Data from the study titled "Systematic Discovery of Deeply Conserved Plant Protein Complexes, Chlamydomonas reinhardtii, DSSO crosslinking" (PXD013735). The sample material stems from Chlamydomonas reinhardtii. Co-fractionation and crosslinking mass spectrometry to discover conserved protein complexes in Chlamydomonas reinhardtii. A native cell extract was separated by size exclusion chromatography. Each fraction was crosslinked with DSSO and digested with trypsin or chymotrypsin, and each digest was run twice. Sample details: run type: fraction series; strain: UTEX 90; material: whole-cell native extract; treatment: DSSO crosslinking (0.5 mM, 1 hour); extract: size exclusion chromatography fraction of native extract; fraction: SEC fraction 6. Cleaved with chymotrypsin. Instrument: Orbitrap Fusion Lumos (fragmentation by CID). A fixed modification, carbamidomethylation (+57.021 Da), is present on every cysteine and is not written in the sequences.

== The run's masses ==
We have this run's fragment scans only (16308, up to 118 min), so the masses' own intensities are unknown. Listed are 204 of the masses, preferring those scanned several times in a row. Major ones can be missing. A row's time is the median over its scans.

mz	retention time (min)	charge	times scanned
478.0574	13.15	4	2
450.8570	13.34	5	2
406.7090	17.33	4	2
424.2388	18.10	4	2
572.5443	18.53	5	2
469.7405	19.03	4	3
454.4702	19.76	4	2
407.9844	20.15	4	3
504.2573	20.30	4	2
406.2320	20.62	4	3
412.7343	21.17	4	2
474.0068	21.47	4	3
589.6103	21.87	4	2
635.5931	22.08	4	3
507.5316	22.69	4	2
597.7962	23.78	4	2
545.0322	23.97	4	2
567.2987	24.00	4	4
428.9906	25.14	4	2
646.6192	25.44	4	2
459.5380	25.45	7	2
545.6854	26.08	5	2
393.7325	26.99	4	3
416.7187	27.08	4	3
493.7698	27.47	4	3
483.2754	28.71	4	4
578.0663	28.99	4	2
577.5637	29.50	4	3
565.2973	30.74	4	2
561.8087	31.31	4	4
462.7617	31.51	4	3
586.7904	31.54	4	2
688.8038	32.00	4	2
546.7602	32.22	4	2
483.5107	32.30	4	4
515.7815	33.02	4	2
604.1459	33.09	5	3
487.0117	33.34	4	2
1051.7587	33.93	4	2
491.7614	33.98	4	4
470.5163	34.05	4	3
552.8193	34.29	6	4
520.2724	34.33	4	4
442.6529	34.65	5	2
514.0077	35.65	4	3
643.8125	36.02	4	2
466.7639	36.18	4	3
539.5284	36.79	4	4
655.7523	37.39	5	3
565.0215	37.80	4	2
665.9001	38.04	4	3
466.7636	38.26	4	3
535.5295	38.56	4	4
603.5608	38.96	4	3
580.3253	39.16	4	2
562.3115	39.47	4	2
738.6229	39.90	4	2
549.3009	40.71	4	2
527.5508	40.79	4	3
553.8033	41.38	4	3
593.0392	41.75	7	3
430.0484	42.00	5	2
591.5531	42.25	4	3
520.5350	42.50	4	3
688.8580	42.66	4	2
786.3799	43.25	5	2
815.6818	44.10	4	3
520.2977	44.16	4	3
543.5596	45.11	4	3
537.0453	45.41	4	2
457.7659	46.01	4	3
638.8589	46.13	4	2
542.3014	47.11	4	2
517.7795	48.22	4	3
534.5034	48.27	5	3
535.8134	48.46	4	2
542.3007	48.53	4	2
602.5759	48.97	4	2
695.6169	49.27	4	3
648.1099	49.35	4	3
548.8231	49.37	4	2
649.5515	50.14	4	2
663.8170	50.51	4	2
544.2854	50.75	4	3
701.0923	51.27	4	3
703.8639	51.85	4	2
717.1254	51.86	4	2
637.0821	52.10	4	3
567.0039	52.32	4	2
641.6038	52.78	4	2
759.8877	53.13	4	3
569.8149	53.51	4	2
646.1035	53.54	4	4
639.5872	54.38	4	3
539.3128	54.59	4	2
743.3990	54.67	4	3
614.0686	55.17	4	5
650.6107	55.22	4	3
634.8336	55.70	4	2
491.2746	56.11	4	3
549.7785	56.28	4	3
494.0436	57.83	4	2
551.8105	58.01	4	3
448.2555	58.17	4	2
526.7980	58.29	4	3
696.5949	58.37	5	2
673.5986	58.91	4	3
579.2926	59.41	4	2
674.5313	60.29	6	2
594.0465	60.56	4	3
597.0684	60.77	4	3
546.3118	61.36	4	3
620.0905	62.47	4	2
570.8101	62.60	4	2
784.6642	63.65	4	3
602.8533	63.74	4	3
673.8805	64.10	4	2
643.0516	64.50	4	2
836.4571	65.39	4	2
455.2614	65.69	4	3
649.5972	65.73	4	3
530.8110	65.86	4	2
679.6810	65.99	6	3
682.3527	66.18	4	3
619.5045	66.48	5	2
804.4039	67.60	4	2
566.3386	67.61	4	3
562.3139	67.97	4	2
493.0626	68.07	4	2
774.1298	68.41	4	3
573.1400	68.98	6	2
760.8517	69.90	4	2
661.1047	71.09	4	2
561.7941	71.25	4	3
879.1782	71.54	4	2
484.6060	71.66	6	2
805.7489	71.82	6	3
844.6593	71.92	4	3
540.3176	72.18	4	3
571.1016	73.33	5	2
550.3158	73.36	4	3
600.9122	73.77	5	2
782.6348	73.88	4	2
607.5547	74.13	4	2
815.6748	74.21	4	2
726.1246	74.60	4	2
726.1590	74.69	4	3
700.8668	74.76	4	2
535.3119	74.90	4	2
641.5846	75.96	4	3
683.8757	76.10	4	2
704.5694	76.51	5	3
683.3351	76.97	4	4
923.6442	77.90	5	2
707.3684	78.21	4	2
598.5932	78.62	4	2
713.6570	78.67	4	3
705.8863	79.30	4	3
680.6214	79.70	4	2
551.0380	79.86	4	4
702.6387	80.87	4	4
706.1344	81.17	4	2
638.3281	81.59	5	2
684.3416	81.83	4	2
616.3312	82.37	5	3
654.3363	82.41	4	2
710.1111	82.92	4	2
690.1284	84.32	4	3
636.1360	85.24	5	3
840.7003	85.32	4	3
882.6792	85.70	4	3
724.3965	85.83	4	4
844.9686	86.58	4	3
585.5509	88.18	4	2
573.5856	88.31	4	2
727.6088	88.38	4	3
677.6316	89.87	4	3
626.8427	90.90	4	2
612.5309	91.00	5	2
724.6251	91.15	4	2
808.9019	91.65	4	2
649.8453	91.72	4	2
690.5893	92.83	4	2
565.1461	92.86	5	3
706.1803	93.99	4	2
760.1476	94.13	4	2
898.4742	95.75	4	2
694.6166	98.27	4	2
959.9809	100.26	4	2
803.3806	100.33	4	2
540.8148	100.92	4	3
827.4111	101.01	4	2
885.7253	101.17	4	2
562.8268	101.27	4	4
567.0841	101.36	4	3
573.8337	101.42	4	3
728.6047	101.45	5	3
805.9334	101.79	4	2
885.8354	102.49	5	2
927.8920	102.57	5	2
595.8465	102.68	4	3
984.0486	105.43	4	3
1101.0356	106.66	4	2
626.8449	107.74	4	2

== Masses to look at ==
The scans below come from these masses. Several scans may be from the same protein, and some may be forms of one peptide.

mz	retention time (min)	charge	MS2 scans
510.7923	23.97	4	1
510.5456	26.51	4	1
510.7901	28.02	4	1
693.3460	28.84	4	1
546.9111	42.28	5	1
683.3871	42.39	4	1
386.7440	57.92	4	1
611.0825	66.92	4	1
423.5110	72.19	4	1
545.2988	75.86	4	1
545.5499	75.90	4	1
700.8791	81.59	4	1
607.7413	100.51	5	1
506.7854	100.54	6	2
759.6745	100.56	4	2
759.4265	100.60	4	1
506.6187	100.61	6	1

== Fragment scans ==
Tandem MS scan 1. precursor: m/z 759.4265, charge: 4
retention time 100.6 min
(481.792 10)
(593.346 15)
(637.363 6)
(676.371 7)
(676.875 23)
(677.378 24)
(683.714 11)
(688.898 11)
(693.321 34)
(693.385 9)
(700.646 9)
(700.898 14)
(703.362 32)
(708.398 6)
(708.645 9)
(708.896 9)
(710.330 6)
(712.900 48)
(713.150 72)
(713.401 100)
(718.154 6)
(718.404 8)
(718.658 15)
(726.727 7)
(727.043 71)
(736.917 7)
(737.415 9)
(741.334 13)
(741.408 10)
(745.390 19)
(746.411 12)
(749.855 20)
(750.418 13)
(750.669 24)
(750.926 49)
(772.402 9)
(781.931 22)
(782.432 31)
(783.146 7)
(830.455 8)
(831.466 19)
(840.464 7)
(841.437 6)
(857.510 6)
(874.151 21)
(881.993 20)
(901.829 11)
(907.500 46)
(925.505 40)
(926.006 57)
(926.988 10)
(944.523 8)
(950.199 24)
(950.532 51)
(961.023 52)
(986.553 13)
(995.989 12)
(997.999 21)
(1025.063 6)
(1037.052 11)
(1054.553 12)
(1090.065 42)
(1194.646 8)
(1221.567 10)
Best candidate: SVKTTNLLEKASTVADSIVDALEKRKAF
Posterior probability: 0.90
Also possible: none
Annotated peaks:
(481.792 10) [y8^2]
(593.346 15) [b11^2]
(637.363 6) [?]
(676.371 7) [?]
(676.875 23) [?]
(677.378 24) [?]
(683.714 11) [y19^3]
(688.898 11) [y12^2]
(693.321 34) [?]
(693.385 9) [?]
(700.646 9) [?]
(700.898 14) [?]
(703.362 32) [?]
(708.398 6) [?]
(708.645 9) [?]
(708.896 9) [?]
(710.330 6) [?]
(712.900 48) [y26^4]
(713.150 72) [y26^4 M+1]
(713.401 100) [y26^4 M+2]
(718.154 6) [?]
(718.404 8) [?]
(718.658 15) [?]
(726.727 7) [y20^3]
(727.043 71) [?]
(736.917 7) [b14^2]
(737.415 9) [b14^2 M+1]
(741.334 13) [?]
(741.408 10) [?]
(745.390 19) [?]
(746.411 12) [y13^2]
(749.855 20) [?]
(750.418 13) [?]
(750.669 24) [?]
(750.926 49) [?]
(772.402 9) [?]
(781.931 22) [y14^2]
(782.432 31) [y14^2 M+1]
(783.146 7) [?]
(830.455 8) [?]
(831.466 19) [y15^2]
(840.464 7) [?]
(841.437 6) [?]
(857.510 6) [b8]
(874.151 21) [?]
(881.993 20) [y16^2]
(901.829 11) [?]
(907.500 46) [y25^3]
(925.505 40) [y17^2]
(926.006 57) [y17^2 M+1]
(926.988 10) [?]
(944.523 8) [?]
(950.199 24) [y26^3]
(950.532 51) [y26^3 M+1]
(961.023 52) [y18^2]
(986.553 13) [b9]
(995.989 12) [?]
(997.999 21) [?]
(1025.063 6) [y19^2]
(1037.052 11) [b20^2]
(1054.553 12) [?]
(1090.065 42) [?]
(1194.646 8) [?]
(1221.567 10) [?]

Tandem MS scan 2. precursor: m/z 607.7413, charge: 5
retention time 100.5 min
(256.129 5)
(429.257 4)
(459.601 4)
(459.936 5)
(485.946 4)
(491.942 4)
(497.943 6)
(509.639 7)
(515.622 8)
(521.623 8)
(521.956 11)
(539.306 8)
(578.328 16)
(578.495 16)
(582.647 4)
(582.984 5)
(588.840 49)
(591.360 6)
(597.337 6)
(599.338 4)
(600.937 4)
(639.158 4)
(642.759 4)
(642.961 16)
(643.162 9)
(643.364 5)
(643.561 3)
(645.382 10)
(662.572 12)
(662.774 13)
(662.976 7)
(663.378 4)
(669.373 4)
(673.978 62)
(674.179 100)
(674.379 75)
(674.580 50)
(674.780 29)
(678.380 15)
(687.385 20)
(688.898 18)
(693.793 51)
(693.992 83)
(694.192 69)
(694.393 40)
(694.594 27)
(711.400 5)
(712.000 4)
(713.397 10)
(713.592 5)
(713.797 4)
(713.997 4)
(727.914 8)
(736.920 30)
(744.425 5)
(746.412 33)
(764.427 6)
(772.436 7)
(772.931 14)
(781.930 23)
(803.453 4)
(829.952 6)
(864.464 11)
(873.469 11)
The same neutral mass as scan 1, in a different charge state and at about the same time. The peaks in common include scan 1's b14^2, y12^2, y13^2 and y14^2.
Best candidate: SVKTTNLLEKASTVADSIVDALEKRKAF
Posterior probability: 0.90
Also possible: none
Annotated peaks:
(256.129 5) [?]
(429.257 4) [b8^2]
(459.601 4) [y12^3]
(459.936 5) [y12^3 M+1]
(485.946 4) [?]
(491.942 4) [?]
(497.943 6) [y13^3]
(509.639 7) [?]
(515.622 8) [?]
(521.623 8) [y14^3]
(521.956 11) [y14^3 M+1]
(539.306 8) [y9^2]
(578.328 16) [?]
(578.495 16) [?]
(582.647 4) [b17^3]
(582.984 5) [b17^3 M+1]
(588.840 49) [y10^2]
(591.360 6) [?]
(597.337 6) [?]
(599.338 4) [?]
(600.937 4) [?]
(639.158 4) [?]
(642.759 4) [?]
(642.961 16) [?]
(643.162 9) [?]
(643.364 5) [?]
(643.561 3) [?]
(645.382 10) [y11^2]
(662.572 12) [?]
(662.774 13) [?]
(662.976 7) [?]
(663.378 4) [?]
(669.373 4) [?]
(673.978 62) [?]
(674.179 100) [?]
(674.379 75) [?]
(674.580 50) [?]
(674.780 29) [?]
(678.380 15) [b13-18^2]
(687.385 20) [b13^2]
(688.898 18) [y12^2]
(693.793 51) [?]
(693.992 83) [?]
(694.192 69) [?]
(694.393 40) [?]
(694.594 27) [?]
(711.400 5) [?]
(712.000 4) [?]
(713.397 10) [?]
(713.592 5) [?]
(713.797 4) [?]
(713.997 4) [?]
(727.914 8) [b14-18^2]
(736.920 30) [b14^2]
(744.425 5) [b7]
(746.412 33) [y13^2]
(764.427 6) [y21^3]
(772.436 7) [b15^2]
(772.931 14) [y14-18^2]
(781.930 23) [y14^2]
(803.453 4) [?]
(829.952 6) [b16^2]
(864.464 11) [b17-18^2]
(873.469 11) [b17^2]

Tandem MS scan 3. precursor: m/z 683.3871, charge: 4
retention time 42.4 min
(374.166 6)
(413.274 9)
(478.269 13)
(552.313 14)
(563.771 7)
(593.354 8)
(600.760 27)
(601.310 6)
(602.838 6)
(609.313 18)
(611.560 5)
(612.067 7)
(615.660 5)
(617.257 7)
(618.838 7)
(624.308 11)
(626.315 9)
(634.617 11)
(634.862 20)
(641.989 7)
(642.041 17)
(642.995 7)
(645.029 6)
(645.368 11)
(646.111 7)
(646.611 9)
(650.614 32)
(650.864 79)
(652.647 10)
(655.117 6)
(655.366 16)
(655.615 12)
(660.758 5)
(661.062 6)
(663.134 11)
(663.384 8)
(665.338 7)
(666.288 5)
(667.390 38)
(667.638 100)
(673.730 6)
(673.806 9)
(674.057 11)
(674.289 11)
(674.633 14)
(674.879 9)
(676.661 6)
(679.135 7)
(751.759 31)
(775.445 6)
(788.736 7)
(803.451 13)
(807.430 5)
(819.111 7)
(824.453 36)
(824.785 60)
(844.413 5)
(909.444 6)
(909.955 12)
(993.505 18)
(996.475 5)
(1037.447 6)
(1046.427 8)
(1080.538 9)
Best candidate: not identified

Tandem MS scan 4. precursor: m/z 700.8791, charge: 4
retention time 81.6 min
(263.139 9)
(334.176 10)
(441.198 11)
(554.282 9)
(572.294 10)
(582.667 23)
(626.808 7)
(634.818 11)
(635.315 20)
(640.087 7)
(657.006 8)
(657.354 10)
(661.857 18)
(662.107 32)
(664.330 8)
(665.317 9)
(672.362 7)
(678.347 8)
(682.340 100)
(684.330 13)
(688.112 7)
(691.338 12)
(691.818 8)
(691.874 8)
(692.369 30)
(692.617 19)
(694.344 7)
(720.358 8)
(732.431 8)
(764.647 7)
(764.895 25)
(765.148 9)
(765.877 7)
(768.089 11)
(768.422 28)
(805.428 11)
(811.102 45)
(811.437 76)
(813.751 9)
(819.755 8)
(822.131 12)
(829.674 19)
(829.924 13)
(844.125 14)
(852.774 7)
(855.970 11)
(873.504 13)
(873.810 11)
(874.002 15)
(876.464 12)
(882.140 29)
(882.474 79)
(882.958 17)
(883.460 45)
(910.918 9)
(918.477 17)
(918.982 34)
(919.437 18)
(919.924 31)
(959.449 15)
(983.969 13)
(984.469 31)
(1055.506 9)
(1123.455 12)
Best candidate: GVNVENAKENPNALLQRVTKTLTQY
Posterior probability: 0.90
Also possible: none
Annotated peaks:
(263.139 9) [?]
(334.176 10) [?]
(441.198 11) [?]
(554.282 9) [?]
(572.294 10) [?]
(582.667 23) [y15^3]
(626.808 7) [?]
(634.818 11) [?]
(635.315 20) [?]
(640.087 7) [?]
(657.006 8) [?]
(657.354 10) [?]
(661.857 18) [y23^4]
(662.107 32) [y23^4 M+1]
(664.330 8) [?]
(665.317 9) [?]
(672.362 7) [?]
(678.347 8) [?]
(682.340 100) [?]
(684.330 13) [b7]
(688.112 7) [?]
(691.338 12) [?]
(691.818 8) [?]
(691.874 8) [?]
(692.369 30) [?]
(692.617 19) [?]
(694.344 7) [?]
(720.358 8) [?]
(732.431 8) [y12^2]
(764.647 7) [?]
(764.895 25) [?]
(765.148 9) [?]
(765.877 7) [?]
(768.089 11) [y20^3]
(768.422 28) [y20^3 M+1]
(805.428 11) [?]
(811.102 45) [y21^3]
(811.437 76) [y21^3 M+1]
(813.751 9) [?]
(819.755 8) [?]
(822.131 12) [?]
(829.674 19) [?]
(829.924 13) [?]
(844.125 14) [y22^3]
(852.774 7) [?]
(855.970 11) [?]
(873.504 13) [y15^2]
(873.810 11) [b24^3]
(874.002 15) [y15^2 M+1]
(876.464 12) [?]
(882.140 29) [y23^3]
(882.474 79) [y23^3 M+1]
(882.958 17) [?]
(883.460 45) [?]
(910.918 9) [?]
(918.477 17) [?]
(918.982 34) [?]
(919.437 18) [?]
(919.924 31) [?]
(959.449 15) [?]
(983.969 13) [?]
(984.469 31) [?]
(1055.506 9) [b10]
(1123.455 12) [?]

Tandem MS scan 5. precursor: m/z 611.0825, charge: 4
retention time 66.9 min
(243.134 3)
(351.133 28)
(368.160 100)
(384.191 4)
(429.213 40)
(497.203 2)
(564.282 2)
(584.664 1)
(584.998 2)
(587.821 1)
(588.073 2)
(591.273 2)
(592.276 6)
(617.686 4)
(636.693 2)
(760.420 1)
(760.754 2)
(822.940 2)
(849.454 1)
Best candidate: NKQRQAKITQELAEIVGGAAATSG
Posterior probability: 0.60
Also possible: something unlisted (confidence 0.40)
Annotated peaks:
(243.134 3) [?]
(351.133 28) [?]
(368.160 100) [?]
(384.191 4) [?]
(429.213 40) [?]
(497.203 2) [?]
(564.282 2) [?]
(584.664 1) [b15^3]
(584.998 2) [b15^3 M+1]
(587.821 1) [?]
(588.073 2) [?]
(591.273 2) [y8]
(592.276 6) [?]
(617.686 4) [b16^3]
(636.693 2) [b17^3]
(760.420 1) [b22^3]
(760.754 2) [b22^3 M+1]
(822.940 2) [?]
(849.454 1) [y18-18^2]

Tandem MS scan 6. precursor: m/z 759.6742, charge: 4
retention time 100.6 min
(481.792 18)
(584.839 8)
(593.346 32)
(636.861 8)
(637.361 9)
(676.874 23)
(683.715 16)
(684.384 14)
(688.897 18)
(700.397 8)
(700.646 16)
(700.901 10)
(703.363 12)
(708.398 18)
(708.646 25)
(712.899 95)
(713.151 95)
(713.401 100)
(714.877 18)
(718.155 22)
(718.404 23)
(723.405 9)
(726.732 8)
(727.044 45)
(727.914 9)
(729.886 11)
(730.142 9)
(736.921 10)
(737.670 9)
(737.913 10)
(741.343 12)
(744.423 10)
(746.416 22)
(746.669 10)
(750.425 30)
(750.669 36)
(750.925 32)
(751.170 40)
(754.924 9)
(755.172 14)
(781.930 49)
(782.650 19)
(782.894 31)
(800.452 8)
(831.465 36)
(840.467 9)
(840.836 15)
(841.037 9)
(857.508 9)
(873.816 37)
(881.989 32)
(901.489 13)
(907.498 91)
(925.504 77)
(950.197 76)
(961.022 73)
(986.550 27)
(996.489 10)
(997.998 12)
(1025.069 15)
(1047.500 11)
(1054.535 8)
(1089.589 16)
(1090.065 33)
Best candidate: SVKTTNLLEKASTVADSIVDALEKRKAF via the M+1 peak
Posterior probability: 0.99
Also possible: none
Annotated peaks:
(481.792 18) [y8^2]
(584.839 8) [?]
(593.346 32) [b11^2]
(636.861 8) [b12^2]
(637.361 9) [b12^2 M+1]
(676.874 23) [?]
(683.715 16) [y19^3]
(684.384 14) [?]
(688.897 18) [y12^2]
(700.397 8) [?]
(700.646 16) [?]
(700.901 10) [?]
(703.363 12) [?]
(708.398 18) [?]
(708.646 25) [?]
(712.899 95) [y26^4]
(713.151 95) [y26^4 M+1]
(713.401 100) [y26^4 M+2]
(714.877 18) [?]
(718.155 22) [?]
(718.404 23) [?]
(723.405 9) [?]
(726.732 8) [y20^3]
(727.044 45) [?]
(727.914 9) [b14-18^2]
(729.886 11) [?]
(730.142 9) [?]
(736.921 10) [b14^2]
(737.670 9) [y27^4]
(737.913 10) [?]
(741.343 12) [?]
(744.423 10) [b7]
(746.416 22) [y13^2]
(746.669 10) [?]
(750.425 30) [?]
(750.669 36) [?]
(750.925 32) [?]
(751.170 40) [?]
(754.924 9) [prec-18^4]
(755.172 14) [prec-17^4]
(781.930 49) [y14^2]
(782.650 19) [?]
(782.894 31) [?]
(800.452 8) [?]
(831.465 36) [y15^2]
(840.467 9) [?]
(840.836 15) [?]
(841.037 9) [?]
(857.508 9) [b8]
(873.816 37) [y24^3]
(881.989 32) [y16^2]
(901.489 13) [?]
(907.498 91) [y25^3]
(925.504 77) [y17^2]
(950.197 76) [y26^3]
(961.022 73) [y18^2]
(986.550 27) [b9]
(996.489 10) [?]
(997.998 12) [?]
(1025.069 15) [y19^2]
(1047.500 11) [?]
(1054.535 8) [?]
(1089.589 16) [y20^2]
(1090.065 33) [?]

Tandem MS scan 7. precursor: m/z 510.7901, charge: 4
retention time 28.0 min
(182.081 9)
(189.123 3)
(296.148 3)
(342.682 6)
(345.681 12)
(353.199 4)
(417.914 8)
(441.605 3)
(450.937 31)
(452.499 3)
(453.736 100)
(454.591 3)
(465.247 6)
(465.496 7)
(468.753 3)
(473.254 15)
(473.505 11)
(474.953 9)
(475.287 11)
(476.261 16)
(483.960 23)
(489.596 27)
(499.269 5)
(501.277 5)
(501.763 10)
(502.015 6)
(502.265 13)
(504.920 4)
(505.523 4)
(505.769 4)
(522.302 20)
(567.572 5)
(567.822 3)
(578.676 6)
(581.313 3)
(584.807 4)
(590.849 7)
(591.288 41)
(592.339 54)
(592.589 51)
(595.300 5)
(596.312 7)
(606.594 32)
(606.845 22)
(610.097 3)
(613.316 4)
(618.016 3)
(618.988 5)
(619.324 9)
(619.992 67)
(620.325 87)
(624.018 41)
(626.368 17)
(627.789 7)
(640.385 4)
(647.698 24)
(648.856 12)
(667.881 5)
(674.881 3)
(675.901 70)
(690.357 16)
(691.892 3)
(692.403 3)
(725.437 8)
Best candidate: VAAAKVRRAQEAVVN[+0.9840]GRPF
Posterior probability: 0.90
Also possible: none
Annotated peaks:
(182.081 9) [?]
(189.123 3) [?]
(296.148 3) [y5^2]
(342.682 6) [?]
(345.681 12) [y6^2]
(353.199 4) [?]
(417.914 8) [b12^3]
(441.605 3) [?]
(450.937 31) [b13^3]
(452.499 3) [?]
(453.736 100) [?]
(454.591 3) [?]
(465.247 6) [?]
(465.496 7) [?]
(468.753 3) [?]
(473.254 15) [?]
(473.505 11) [?]
(474.953 9) [?]
(475.287 11) [?]
(476.261 16) [y4]
(483.960 23) [b14^3]
(489.596 27) [?]
(499.269 5) [?]
(501.277 5) [?]
(501.763 10) [?]
(502.015 6) [?]
(502.265 13) [?]
(504.920 4) [?]
(505.523 4) [?]
(505.769 4) [?]
(522.302 20) [b15^3]
(567.572 5) [?]
(567.822 3) [?]
(578.676 6) [?]
(581.313 3) [?]
(584.807 4) [?]
(590.849 7) [b11^2]
(591.288 41) [y5]
(592.339 54) [?]
(592.589 51) [?]
(595.300 5) [?]
(596.312 7) [?]
(606.594 32) [?]
(606.845 22) [?]
(610.097 3) [?]
(613.316 4) [?]
(618.016 3) [?]
(618.988 5) [?]
(619.324 9) [?]
(619.992 67) [?]
(620.325 87) [?]
(624.018 41) [y17^3]
(626.368 17) [b12^2]
(627.789 7) [?]
(640.385 4) [?]
(647.698 24) [y18^3]
(648.856 12) [?]
(667.881 5) [?]
(674.881 3) [?]
(675.901 70) [b13^2]
(690.357 16) [y6]
(691.892 3) [?]
(692.403 3) [?]
(725.437 8) [b14^2]

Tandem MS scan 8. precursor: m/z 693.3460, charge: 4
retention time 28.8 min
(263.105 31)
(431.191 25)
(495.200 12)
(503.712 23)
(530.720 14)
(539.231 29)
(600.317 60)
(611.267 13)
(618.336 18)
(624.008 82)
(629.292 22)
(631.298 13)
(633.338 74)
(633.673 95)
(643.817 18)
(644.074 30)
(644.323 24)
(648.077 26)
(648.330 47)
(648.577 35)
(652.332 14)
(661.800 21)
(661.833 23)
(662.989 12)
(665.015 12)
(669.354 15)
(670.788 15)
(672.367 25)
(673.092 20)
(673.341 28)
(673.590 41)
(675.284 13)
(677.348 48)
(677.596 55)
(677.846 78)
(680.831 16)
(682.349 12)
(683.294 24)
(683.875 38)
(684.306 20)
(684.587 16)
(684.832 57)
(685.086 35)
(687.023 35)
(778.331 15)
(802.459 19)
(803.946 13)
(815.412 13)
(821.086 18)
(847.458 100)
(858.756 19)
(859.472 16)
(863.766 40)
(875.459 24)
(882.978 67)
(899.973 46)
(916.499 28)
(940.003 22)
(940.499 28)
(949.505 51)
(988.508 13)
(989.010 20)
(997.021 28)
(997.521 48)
Best candidate: AARM[+15.9949]NAM[+15.9949]NNASDNAKELKKGLTVQY
Posterior probability: 0.90
Also possible: none
Annotated peaks:
(263.105 31) [?]
(431.191 25) [?]
(495.200 12) [b9-17^2]
(503.712 23) [b9^2]
(530.720 14) [b10-17^2]
(539.231 29) [b10^2]
(600.317 60) [?]
(611.267 13) [?]
(618.336 18) [?]
(624.008 82) [?]
(629.292 22) [?]
(631.298 13) [b6]
(633.338 74) [?]
(633.673 95) [?]
(643.817 18) [?]
(644.074 30) [?]
(644.323 24) [?]
(648.077 26) [?]
(648.330 47) [?]
(648.577 35) [?]
(652.332 14) [?]
(661.800 21) [?]
(661.833 23) [?]
(662.989 12) [?]
(665.015 12) [y18^3]
(669.354 15) [?]
(670.788 15) [?]
(672.367 25) [?]
(673.092 20) [?]
(673.341 28) [?]
(673.590 41) [?]
(675.284 13) [?]
(677.348 48) [prec-64^4]
(677.596 55) [prec-64^4 M+1]
(677.846 78) [prec-64^4 M+2]
(680.831 16) [?]
(682.349 12) [?]
(683.294 24) [?]
(683.875 38) [?]
(684.306 20) [?]
(684.587 16) [?]
(684.832 57) [?]
(685.086 35) [?]
(687.023 35) [?]
(778.331 15) [b7]
(802.459 19) [?]
(803.946 13) [y14^2]
(815.412 13) [?]
(821.086 18) [b23^3]
(847.458 100) [y15^2]
(858.756 19) [?]
(859.472 16) [?]
(863.766 40) [b24^3]
(875.459 24) [?]
(882.978 67) [y16^2]
(899.973 46) [?]
(916.499 28) [?]
(940.003 22) [y17^2]
(940.499 28) [y17^2 M+1]
(949.505 51) [?]
(988.508 13) [y18-17^2]
(989.010 20) [y18-17^2 M+1]
(997.021 28) [y18^2]
(997.521 48) [y18^2 M+1]

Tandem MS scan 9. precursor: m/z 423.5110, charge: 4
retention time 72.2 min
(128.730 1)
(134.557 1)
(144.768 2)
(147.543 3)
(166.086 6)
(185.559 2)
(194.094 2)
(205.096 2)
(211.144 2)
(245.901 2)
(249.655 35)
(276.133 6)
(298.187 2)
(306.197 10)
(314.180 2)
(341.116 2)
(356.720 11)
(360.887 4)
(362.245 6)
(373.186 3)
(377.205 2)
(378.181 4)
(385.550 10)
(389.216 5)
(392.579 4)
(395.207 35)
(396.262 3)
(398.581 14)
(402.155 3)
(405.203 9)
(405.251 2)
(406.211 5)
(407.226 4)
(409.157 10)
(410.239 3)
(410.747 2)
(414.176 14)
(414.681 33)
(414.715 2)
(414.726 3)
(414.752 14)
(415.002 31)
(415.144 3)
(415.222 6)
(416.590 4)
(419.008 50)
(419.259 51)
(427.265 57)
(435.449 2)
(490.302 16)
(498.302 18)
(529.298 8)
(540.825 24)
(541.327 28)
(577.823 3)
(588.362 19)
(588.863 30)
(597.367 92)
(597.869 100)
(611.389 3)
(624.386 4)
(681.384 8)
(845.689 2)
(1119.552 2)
Best candidate: KANLALTPKISIKFF
Posterior probability: 0.99
Also possible: none
Annotated peaks:
(128.730 1) [?]
(134.557 1) [?]
(144.768 2) [?]
(147.543 3) [?]
(166.086 6) [y1]
(185.559 2) [?]
(194.094 2) [?]
(205.096 2) [?]
(211.144 2) [?]
(245.901 2) [?]
(249.655 35) [b5^2]
(276.133 6) [?]
(298.187 2) [?]
(306.197 10) [b6^2]
(314.180 2) [b3]
(341.116 2) [?]
(356.720 11) [b7^2]
(360.887 4) [y9^3]
(362.245 6) [?]
(373.186 3) [?]
(377.205 2) [?]
(378.181 4) [?]
(385.550 10) [?]
(389.216 5) [?]
(392.579 4) [?]
(395.207 35) [?]
(396.262 3) [?]
(398.581 14) [y10^3]
(402.155 3) [?]
(405.203 9) [?]
(405.251 2) [b8^2]
(406.211 5) [?]
(407.226 4) [?]
(409.157 10) [?]
(410.239 3) [b4-17]
(410.747 2) [?]
(414.176 14) [?]
(414.681 33) [?]
(414.715 2) [?]
(414.726 3) [?]
(414.752 14) [?]
(415.002 31) [?]
(415.144 3) [?]
(415.222 6) [?]
(416.590 4) [?]
(419.008 50) [prec-18^4]
(419.259 51) [prec-18^4 M+1]
(427.265 57) [b4]
(435.449 2) [?]
(490.302 16) [y8^2]
(498.302 18) [b5]
(529.298 8) [?]
(540.825 24) [y9^2]
(541.327 28) [y9^2 M+1]
(577.823 3) [?]
(588.362 19) [y10-18^2]
(588.863 30) [?]
(597.367 92) [y10^2]
(597.869 100) [y10^2 M+1]
(611.389 3) [b6]
(624.386 4) [?]
(681.384 8) [?]
(845.689 2) [?]
(1119.552 2) [?]

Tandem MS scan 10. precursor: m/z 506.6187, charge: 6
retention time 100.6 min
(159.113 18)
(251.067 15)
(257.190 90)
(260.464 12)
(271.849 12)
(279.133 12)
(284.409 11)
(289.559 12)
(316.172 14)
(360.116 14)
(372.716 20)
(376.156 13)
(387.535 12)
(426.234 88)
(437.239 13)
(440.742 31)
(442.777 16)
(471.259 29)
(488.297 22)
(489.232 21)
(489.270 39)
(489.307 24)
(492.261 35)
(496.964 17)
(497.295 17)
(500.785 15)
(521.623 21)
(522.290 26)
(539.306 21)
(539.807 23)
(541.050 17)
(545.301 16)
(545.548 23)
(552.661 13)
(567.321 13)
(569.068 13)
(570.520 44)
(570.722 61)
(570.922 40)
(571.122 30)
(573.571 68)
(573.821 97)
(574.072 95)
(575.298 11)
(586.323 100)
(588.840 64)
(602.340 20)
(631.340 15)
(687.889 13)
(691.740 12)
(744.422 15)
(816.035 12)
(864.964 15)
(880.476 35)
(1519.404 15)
Same neutral mass as scan 2, in a different charge state and at about the same time. Recurring here: that scan's b7, y9^2, y10^2 and y14^3.
Best candidate: SVKTTNLLEKASTVADSIVDALEKRKAF
Posterior probability: 0.60
Also possible: something unlisted (confidence 0.40)
Annotated peaks:
(159.113 18) [a2]
(251.067 15) [?]
(257.190 90) [?]
(260.464 12) [?]
(271.849 12) [?]
(279.133 12) [?]
(284.409 11) [?]
(289.559 12) [?]
(316.172 14) [b6^2]
(360.116 14) [?]
(372.716 20) [b7^2]
(376.156 13) [?]
(387.535 12) [?]
(426.234 88) [?]
(437.239 13) [?]
(440.742 31) [?]
(442.777 16) [?]
(471.259 29) [?]
(488.297 22) [?]
(489.232 21) [?]
(489.270 39) [?]
(489.307 24) [?]
(492.261 35) [?]
(496.964 17) [?]
(497.295 17) [?]
(500.785 15) [?]
(521.623 21) [y14^3]
(522.290 26) [?]
(539.306 21) [y9^2]
(539.807 23) [y9^2 M+1]
(541.050 17) [?]
(545.301 16) [?]
(545.548 23) [?]
(552.661 13) [?]
(567.321 13) [?]
(569.068 13) [?]
(570.520 44) [?]
(570.722 61) [?]
(570.922 40) [?]
(571.122 30) [?]
(573.571 68) [?]
(573.821 97) [?]
(574.072 95) [?]
(575.298 11) [?]
(586.323 100) [?]
(588.840 64) [y10^2]
(602.340 20) [?]
(631.340 15) [b6]
(687.889 13) [?]
(691.740 12) [?]
(744.422 15) [b7]
(816.035 12) [?]
(864.964 15) [?]
(880.476 35) [?]
(1519.404 15) [?]

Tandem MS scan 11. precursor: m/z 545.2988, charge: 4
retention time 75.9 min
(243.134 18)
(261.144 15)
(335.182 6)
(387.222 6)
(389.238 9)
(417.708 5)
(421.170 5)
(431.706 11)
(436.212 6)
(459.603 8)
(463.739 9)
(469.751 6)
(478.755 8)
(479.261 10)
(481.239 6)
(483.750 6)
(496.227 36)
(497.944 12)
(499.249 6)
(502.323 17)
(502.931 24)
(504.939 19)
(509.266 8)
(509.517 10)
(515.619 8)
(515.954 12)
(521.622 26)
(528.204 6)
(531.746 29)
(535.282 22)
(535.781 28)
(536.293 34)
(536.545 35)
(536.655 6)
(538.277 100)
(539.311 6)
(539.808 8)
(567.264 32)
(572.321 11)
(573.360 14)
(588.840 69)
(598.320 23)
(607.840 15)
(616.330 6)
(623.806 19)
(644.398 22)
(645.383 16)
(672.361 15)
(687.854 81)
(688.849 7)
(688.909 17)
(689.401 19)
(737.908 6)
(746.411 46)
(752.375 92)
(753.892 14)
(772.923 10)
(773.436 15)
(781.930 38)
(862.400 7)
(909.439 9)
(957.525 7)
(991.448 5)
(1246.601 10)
Compared with scan 2, the neutral mass is about 856.50 Da lighter. Recurring here: that scan's y9^2, y10^2, y11^2, y12^3, y13^2, y13^3, y14^2 and y14^3.
Best candidate: EKASTVADSIVDALEKRKAF
Posterior probability: 0.90
Also possible: none
Annotated peaks:
(243.134 18) [?]
(261.144 15) [?]
(335.182 6) [b7-18^2]
(387.222 6) [?]
(389.238 9) [?]
(417.708 5) [?]
(421.170 5) [?]
(431.706 11) [?]
(436.212 6) [b9-18^2]
(459.603 8) [y12^3]
(463.739 9) [?]
(469.751 6) [?]
(478.755 8) [?]
(479.261 10) [?]
(481.239 6) [?]
(483.750 6) [?]
(496.227 36) [?]
(497.944 12) [y13^3]
(499.249 6) [b5-18]
(502.323 17) [?]
(502.931 24) [?]
(504.939 19) [?]
(509.266 8) [?]
(509.517 10) [?]
(515.619 8) [?]
(515.954 12) [?]
(521.622 26) [y14^3]
(528.204 6) [?]
(531.746 29) [?]
(535.282 22) [?]
(535.781 28) [?]
(536.293 34) [?]
(536.545 35) [?]
(536.655 6) [?]
(538.277 100) [?]
(539.311 6) [y9^2]
(539.808 8) [y9^2 M+1]
(567.264 32) [?]
(572.321 11) [?]
(573.360 14) [?]
(588.840 69) [y10^2]
(598.320 23) [b6-18]
(607.840 15) [?]
(616.330 6) [b6]
(623.806 19) [?]
(644.398 22) [?]
(645.383 16) [y11^2]
(672.361 15) [?]
(687.854 81) [?]
(688.849 7) [?]
(688.909 17) [?]
(689.401 19) [?]
(737.908 6) [?]
(746.411 46) [y13^2]
(752.375 92) [?]
(753.892 14) [?]
(772.923 10) [y14-18^2]
(773.436 15) [?]
(781.930 38) [y14^2]
(862.400 7) [?]
(909.439 9) [?]
(957.525 7) [?]
(991.448 5) [?]
(1246.601 10) [?]

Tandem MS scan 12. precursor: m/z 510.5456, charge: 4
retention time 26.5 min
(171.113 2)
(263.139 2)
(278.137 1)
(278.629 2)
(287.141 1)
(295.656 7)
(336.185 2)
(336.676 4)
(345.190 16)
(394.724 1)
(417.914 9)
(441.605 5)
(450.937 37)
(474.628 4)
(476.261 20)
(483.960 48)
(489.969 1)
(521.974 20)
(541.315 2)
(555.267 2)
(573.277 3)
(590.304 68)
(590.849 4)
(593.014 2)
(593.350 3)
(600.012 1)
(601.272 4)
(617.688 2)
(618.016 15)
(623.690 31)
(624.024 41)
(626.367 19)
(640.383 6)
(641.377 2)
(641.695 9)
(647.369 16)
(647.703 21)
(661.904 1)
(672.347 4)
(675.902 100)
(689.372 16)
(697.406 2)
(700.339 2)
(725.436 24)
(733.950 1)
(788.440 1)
Against scan 7, the neutral mass is about 0.98 Da lighter. The peaks in common include scan 7's b11^2, b12^2, b12^3, b13^2, b13^3, b14^2, b14^3 and y4. Moved by the same mass, divided by the ion's charge: that scan's b15^3 to 521.97, y5 to 590.30, y5^2 to 295.66, y6 to 689.37, y6^2 to 345.19.
Best candidate: VAAAKVRRAQEAVVNGRPF
Posterior probability: 0.99
Also possible: none
Annotated peaks:
(171.113 2) [b2]
(263.139 2) [y2]
(278.137 1) [?]
(278.629 2) [?]
(287.141 1) [y5-17^2]
(295.656 7) [y5^2]
(336.185 2) [?]
(336.676 4) [y6-17^2]
(345.190 16) [y6^2]
(394.724 1) [y7^2]
(417.914 9) [b12^3]
(441.605 5) [?]
(450.937 37) [b13^3]
(474.628 4) [?]
(476.261 20) [y4]
(483.960 48) [b14^3]
(489.969 1) [?]
(521.974 20) [b15^3]
(541.315 2) [?]
(555.267 2) [?]
(573.277 3) [y5-17]
(590.304 68) [y5]
(590.849 4) [b11^2]
(593.014 2) [b17^3]
(593.350 3) [b17^3 M+1]
(600.012 1) [y16^3]
(601.272 4) [?]
(617.688 2) [?]
(618.016 15) [?]
(623.690 31) [y17^3]
(624.024 41) [y17^3 M+1]
(626.367 19) [b12^2]
(640.383 6) [?]
(641.377 2) [?]
(641.695 9) [?]
(647.369 16) [y18^3]
(647.703 21) [y18^3 M+1]
(661.904 1) [?]
(672.347 4) [y6-17]
(675.902 100) [b13^2]
(689.372 16) [y6]
(697.406 2) [?]
(700.339 2) [?]
(725.436 24) [b14^2]
(733.950 1) [?]
(788.440 1) [y7]

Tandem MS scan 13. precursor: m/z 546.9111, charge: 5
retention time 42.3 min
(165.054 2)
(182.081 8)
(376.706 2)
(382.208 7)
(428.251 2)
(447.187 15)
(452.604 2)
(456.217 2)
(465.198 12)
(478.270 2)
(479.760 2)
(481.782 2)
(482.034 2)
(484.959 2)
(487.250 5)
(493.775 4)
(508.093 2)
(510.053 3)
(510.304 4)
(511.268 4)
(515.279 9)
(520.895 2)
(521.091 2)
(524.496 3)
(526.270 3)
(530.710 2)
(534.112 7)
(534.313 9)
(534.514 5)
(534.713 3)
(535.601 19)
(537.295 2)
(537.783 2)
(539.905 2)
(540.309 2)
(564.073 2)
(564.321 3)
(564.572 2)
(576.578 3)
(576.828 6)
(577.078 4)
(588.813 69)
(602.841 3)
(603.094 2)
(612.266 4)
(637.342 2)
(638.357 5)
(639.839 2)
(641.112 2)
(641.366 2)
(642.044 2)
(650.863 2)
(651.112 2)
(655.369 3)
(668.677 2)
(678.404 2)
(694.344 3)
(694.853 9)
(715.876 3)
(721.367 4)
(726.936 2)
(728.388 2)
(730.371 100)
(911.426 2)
Best candidate: GLKEVRDRIASVKNTQKITDAM[+15.9949]KL
Posterior probability: 0.90
Also possible: none
Annotated peaks:
(165.054 2) [?]
(182.081 8) [?]
(376.706 2) [?]
(382.208 7) [?]
(428.251 2) [b4]
(447.187 15) [?]
(452.604 2) [?]
(456.217 2) [?]
(465.198 12) [?]
(478.270 2) [y4]
(479.760 2) [?]
(481.782 2) [?]
(482.034 2) [?]
(484.959 2) [b13^3]
(487.250 5) [?]
(493.775 4) [?]
(508.093 2) [?]
(510.053 3) [?]
(510.304 4) [?]
(511.268 4) [?]
(515.279 9) [?]
(520.895 2) [?]
(521.091 2) [?]
(524.496 3) [?]
(526.270 3) [?]
(530.710 2) [?]
(534.112 7) [prec-64^5]
(534.313 9) [b9^2]
(534.514 5) [?]
(534.713 3) [?]
(535.601 19) [?]
(537.295 2) [?]
(537.783 2) [?]
(539.905 2) [?]
(540.309 2) [?]
(564.073 2) [?]
(564.321 3) [?]
(564.572 2) [?]
(576.578 3) [?]
(576.828 6) [?]
(577.078 4) [?]
(588.813 69) [?]
(602.841 3) [?]
(603.094 2) [?]
(612.266 4) [?]
(637.342 2) [?]
(638.357 5) [?]
(639.839 2) [y11^2]
(641.112 2) [?]
(641.366 2) [?]
(642.044 2) [b17^3]
(650.863 2) [?]
(651.112 2) [?]
(655.369 3) [?]
(668.677 2) [?]
(678.404 2) [?]
(694.344 3) [y6]
(694.853 9) [?]
(715.876 3) [?]
(721.367 4) [?]
(726.936 2) [b13^2]
(728.388 2) [?]
(730.371 100) [?]
(911.426 2) [?]

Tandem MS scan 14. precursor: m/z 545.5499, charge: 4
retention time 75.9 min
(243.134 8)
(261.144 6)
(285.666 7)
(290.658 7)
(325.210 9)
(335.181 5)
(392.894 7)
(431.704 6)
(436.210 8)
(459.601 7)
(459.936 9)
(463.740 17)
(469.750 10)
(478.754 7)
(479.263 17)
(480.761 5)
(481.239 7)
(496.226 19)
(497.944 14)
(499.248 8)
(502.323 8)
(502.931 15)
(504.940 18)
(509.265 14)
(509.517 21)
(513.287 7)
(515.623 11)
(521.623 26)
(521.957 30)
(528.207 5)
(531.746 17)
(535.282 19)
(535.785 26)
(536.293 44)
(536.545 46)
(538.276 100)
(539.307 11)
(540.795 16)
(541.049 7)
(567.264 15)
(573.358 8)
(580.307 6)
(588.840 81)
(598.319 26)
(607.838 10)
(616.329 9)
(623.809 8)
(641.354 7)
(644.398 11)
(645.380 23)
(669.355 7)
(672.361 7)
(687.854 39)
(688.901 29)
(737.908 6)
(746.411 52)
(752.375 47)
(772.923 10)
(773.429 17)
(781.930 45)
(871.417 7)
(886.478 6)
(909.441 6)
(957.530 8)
Best candidate: EKASTVADSIVDALEKRKAF via the M+1 peak
Posterior probability: 0.90
Also possible: none
Annotated peaks:
(243.134 8) [?]
(261.144 6) [?]
(285.666 7) [?]
(290.658 7) [?]
(325.210 9) [y5^2]
(335.181 5) [b7-18^2]
(392.894 7) [y10^3]
(431.704 6) [?]
(436.210 8) [b9-18^2]
(459.601 7) [y12^3]
(459.936 9) [y12^3 M+1]
(463.740 17) [?]
(469.750 10) [?]
(478.754 7) [?]
(479.263 17) [?]
(480.761 5) [?]
(481.239 7) [?]
(496.226 19) [?]
(497.944 14) [y13^3]
(499.248 8) [b5-18]
(502.323 8) [?]
(502.931 15) [?]
(504.940 18) [?]
(509.265 14) [?]
(509.517 21) [?]
(513.287 7) [?]
(515.623 11) [?]
(521.623 26) [y14^3]
(521.957 30) [y14^3 M+1]
(528.207 5) [?]
(531.746 17) [?]
(535.282 19) [?]
(535.785 26) [?]
(536.293 44) [?]
(536.545 46) [?]
(538.276 100) [?]
(539.307 11) [y9^2]
(540.795 16) [prec-18^4]
(541.049 7) [prec-18^4 M+1]
(567.264 15) [?]
(573.358 8) [?]
(580.307 6) [?]
(588.840 81) [y10^2]
(598.319 26) [b6-18]
(607.838 10) [?]
(616.329 9) [b6]
(623.809 8) [?]
(641.354 7) [?]
(644.398 11) [?]
(645.380 23) [y11^2]
(669.355 7) [b7-18]
(672.361 7) [?]
(687.854 39) [?]
(688.901 29) [y12^2]
(737.908 6) [?]
(746.411 52) [y13^2]
(752.375 47) [?]
(772.923 10) [y14-18^2]
(773.429 17) [y14-18^2 M+1]
(781.930 45) [y14^2]
(871.417 7) [b9-18]
(886.478 6) [?]
(909.441 6) [?]
(957.530 8) [?]

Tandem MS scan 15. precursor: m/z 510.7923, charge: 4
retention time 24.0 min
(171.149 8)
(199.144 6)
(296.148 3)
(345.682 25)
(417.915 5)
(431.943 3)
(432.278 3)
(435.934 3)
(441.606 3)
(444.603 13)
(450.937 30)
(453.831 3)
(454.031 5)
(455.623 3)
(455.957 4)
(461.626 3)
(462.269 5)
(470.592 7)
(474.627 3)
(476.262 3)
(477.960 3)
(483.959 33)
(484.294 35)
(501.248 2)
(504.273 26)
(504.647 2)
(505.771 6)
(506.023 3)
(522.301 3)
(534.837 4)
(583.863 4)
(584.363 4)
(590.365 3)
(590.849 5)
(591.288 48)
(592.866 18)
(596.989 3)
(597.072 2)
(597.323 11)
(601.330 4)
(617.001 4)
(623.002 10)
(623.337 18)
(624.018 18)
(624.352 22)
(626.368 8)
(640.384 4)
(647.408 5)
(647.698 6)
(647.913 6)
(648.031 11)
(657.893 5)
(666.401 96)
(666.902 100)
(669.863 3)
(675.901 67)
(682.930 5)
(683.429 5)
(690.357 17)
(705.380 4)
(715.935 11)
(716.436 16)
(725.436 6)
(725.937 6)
Same precursor as scan 7, but 4 min earlier. The peaks in common include that scan's b15^3, y4, y5, y5^2, y6, y6^2, y17^3 and y18^3.
Best candidate: VAAAKVRRAQEAVVN[+0.9840]GRPF
Posterior probability: 0.85
Also possible: something unlisted (confidence 0.15)
Annotated peaks:
(171.149 8) [internal-VV-28]
(199.144 6) [internal-VV]
(296.148 3) [y5^2]
(345.682 25) [y6^2]
(417.915 5) [b12^3]
(431.943 3) [?]
(432.278 3) [?]
(435.934 3) [?]
(441.606 3) [?]
(444.603 13) [?]
(450.937 30) [b13^3]
(453.831 3) [?]
(454.031 5) [?]
(455.623 3) [?]
(455.957 4) [?]
(461.626 3) [?]
(462.269 5) [?]
(470.592 7) [?]
(474.627 3) [?]
(476.262 3) [y4]
(477.960 3) [?]
(483.959 33) [b14^3]
(484.294 35) [b14^3 M+1]
(501.248 2) [?]
(504.273 26) [?]
(504.647 2) [?]
(505.771 6) [?]
(506.023 3) [?]
(522.301 3) [b15^3]
(534.837 4) [?]
(583.863 4) [?]
(584.363 4) [?]
(590.365 3) [?]
(590.849 5) [b11^2]
(591.288 48) [y5]
(592.866 18) [?]
(596.989 3) [?]
(597.072 2) [?]
(597.323 11) [?]
(601.330 4) [?]
(617.001 4) [?]
(623.002 10) [?]
(623.337 18) [?]
(624.018 18) [y17^3]
(624.352 22) [y17^3 M+1]
(626.368 8) [b12^2]
(640.384 4) [?]
(647.408 5) [?]
(647.698 6) [y18^3]
(647.913 6) [?]
(648.031 11) [y18^3 M+1]
(657.893 5) [?]
(666.401 96) [?]
(666.902 100) [b13-18^2]
(669.863 3) [?]
(675.901 67) [b13^2]
(682.930 5) [?]
(683.429 5) [?]
(690.357 17) [y6]
(705.380 4) [?]
(715.935 11) [?]
(716.436 16) [b14-18^2]
(725.436 6) [b14^2]
(725.937 6) [b14^2 M+1]

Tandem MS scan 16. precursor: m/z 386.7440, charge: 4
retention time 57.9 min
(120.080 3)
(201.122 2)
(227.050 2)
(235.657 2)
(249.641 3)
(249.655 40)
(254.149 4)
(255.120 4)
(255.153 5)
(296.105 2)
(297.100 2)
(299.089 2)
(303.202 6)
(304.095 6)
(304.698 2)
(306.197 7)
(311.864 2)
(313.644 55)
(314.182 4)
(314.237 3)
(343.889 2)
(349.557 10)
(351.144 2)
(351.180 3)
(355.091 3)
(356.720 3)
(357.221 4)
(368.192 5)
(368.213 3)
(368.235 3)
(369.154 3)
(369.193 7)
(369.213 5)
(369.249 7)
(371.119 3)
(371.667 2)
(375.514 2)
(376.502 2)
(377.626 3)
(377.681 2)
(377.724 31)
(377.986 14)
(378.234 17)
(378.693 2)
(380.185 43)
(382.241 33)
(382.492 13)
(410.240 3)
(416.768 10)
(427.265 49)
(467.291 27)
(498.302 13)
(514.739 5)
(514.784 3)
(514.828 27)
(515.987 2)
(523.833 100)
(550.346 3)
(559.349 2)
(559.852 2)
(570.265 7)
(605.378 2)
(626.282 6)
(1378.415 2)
Relative to scan 9, this peptide measures about 147.07 Da lighter. Recurring here: scan 9's b3, b4, b5, b5^2, b6^2 and b7^2. Shifted by that mass, divided by the ion's charge: scan 9's y8^2 to 416.77 (y7^2 here), y9^2 to 467.29 (y8^2 here), y9^3 to 311.86 (y8^3 here), y10^2 to 523.83 (y9^2 here), y10^3 to 349.56 (y9^3 here).
Best candidate: KANLALTPKISIKF
Posterior probability: 0.90
Also possible: none
Annotated peaks:
(120.080 3) [imm(F)]
(201.122 2) [internal-IS]
(227.050 2) [?]
(235.657 2) [?]
(249.641 3) [?]
(249.655 40) [b5^2]
(254.149 4) [?]
(255.120 4) [?]
(255.153 5) [?]
(296.105 2) [?]
(297.100 2) [?]
(299.089 2) [?]
(303.202 6) [?]
(304.095 6) [?]
(304.698 2) [?]
(306.197 7) [b6^2]
(311.864 2) [y8^3]
(313.644 55) [?]
(314.182 4) [b3]
(314.237 3) [?]
(343.889 2) [?]
(349.557 10) [y9^3]
(351.144 2) [?]
(351.180 3) [?]
(355.091 3) [?]
(356.720 3) [b7^2]
(357.221 4) [?]
(368.192 5) [?]
(368.213 3) [?]
(368.235 3) [?]
(369.154 3) [?]
(369.193 7) [?]
(369.213 5) [?]
(369.249 7) [?]
(371.119 3) [?]
(371.667 2) [?]
(375.514 2) [?]
(376.502 2) [?]
(377.626 3) [?]
(377.681 2) [?]
(377.724 31) [?]
(377.986 14) [?]
(378.234 17) [?]
(378.693 2) [?]
(380.185 43) [?]
(382.241 33) [prec-18^4]
(382.492 13) [prec-18^4 M+1]
(410.240 3) [b4-17]
(416.768 10) [y7^2]
(427.265 49) [b4]
(467.291 27) [y8^2]
(498.302 13) [b5]
(514.739 5) [?]
(514.784 3) [?]
(514.828 27) [y9-18^2]
(515.987 2) [?]
(523.833 100) [y9^2]
(550.346 3) [y10-18^2]
(559.349 2) [y10^2]
(559.852 2) [y10^2 M+1]
(570.265 7) [?]
(605.378 2) [?]
(626.282 6) [?]
(1378.415 2) [?]

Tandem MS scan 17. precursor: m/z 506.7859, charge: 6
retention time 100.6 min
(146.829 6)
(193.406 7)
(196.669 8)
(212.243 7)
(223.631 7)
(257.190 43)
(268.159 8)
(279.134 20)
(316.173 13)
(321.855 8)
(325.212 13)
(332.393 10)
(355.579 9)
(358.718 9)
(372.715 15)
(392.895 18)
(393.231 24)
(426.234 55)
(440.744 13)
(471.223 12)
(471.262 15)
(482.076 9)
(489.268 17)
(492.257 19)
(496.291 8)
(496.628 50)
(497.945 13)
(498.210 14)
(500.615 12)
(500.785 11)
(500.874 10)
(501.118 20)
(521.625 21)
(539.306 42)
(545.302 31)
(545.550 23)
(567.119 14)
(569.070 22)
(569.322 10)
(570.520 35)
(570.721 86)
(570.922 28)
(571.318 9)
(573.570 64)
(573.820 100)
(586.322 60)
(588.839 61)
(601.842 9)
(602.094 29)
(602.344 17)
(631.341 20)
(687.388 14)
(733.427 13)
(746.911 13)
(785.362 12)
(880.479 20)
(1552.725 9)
Best candidate: SVKTTNLLEKASTVADSIVDALEKRKAF via the M+1 peak
Posterior probability: 0.90
Also possible: none
Annotated peaks:
(146.829 6) [?]
(193.406 7) [?]
(196.669 8) [?]
(212.243 7) [?]
(223.631 7) [?]
(257.190 43) [?]
(268.159 8) [?]
(279.134 20) [?]
(316.173 13) [b6^2]
(321.855 8) [?]
(325.212 13) [y5^2]
(332.393 10) [?]
(355.579 9) [?]
(358.718 9) [?]
(372.715 15) [b7^2]
(392.895 18) [y10^3]
(393.231 24) [y10^3 M+1]
(426.234 55) [?]
(440.744 13) [?]
(471.223 12) [?]
(471.262 15) [?]
(482.076 9) [?]
(489.268 17) [?]
(492.257 19) [?]
(496.291 8) [?]
(496.628 50) [?]
(497.945 13) [y13^3]
(498.210 14) [?]
(500.615 12) [?]
(500.785 11) [?]
(500.874 10) [?]
(501.118 20) [?]
(521.625 21) [y14^3]
(539.306 42) [y9^2]
(545.302 31) [?]
(545.550 23) [?]
(567.119 14) [?]
(569.070 22) [?]
(569.322 10) [?]
(570.520 35) [?]
(570.721 86) [?]
(570.922 28) [?]
(571.318 9) [?]
(573.570 64) [?]
(573.820 100) [?]
(586.322 60) [?]
(588.839 61) [y10^2]
(601.842 9) [?]
(602.094 29) [?]
(602.344 17) [?]
(631.341 20) [b6]
(687.388 14) [b13^2]
(733.427 13) [?]
(746.911 13) [?]
(785.362 12) [?]
(880.479 20) [?]
(1552.725 9) [?]

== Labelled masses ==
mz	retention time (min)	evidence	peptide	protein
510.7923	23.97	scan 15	VAAAKVRRAQEAVVN[+0.9840]GRPF	ATPC
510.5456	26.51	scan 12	VAAAKVRRAQEAVVNGRPF	ATPC
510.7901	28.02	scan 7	VAAAKVRRAQEAVVN[+0.9840]GRPF	ATPC
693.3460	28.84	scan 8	AARM[+15.9949]NAM[+15.9949]NNASDNAKELKKGLTVQY	ATPC
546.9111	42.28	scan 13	GLKEVRDRIASVKNTQKITDAM[+15.9949]KL	ATPC
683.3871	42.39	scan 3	unlabelled	-
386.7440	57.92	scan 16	KANLALTPKISIKF	rps3
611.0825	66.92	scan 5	NKQRQAKITQELAEIVGGAAATSG (uncertain)	ATPC, if the peptide is right
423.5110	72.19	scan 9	KANLALTPKISIKFF	rps3
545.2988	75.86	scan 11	EKASTVADSIVDALEKRKAF	rps3
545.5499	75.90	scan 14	EKASTVADSIVDALEKRKAF via the M+1 peak	rps3
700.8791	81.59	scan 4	GVNVENAKENPNALLQRVTKTLTQY	rps3
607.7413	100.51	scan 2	SVKTTNLLEKASTVADSIVDALEKRKAF	rps3
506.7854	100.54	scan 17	SVKTTNLLEKASTVADSIVDALEKRKAF via the M+1 peak	rps3
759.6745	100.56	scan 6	SVKTTNLLEKASTVADSIVDALEKRKAF via the M+1 peak	rps3
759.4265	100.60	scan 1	SVKTTNLLEKASTVADSIVDALEKRKAF	rps3
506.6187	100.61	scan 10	SVKTTNLLEKASTVADSIVDALEKRKAF (uncertain)	rps3, if the peptide is right

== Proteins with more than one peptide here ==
- Scans 1, 2, 4, 6, 9, 11, 14, 16 and 17: 5 peptides of Small ribosomal subunit protein uS3c (rps3, Q08365). These scans cover residues 528-552 and 587-629 of its 712 residues. Scan 10 may belong here too.
- Scans 7, 8, 12, 13 and 15: 3 peptides of ATP synthase gamma chain, chloroplastic (ATPC, P12113). These scans cover residues 36-78 and 310-334 of its 358 residues. Scan 5 may belong here too.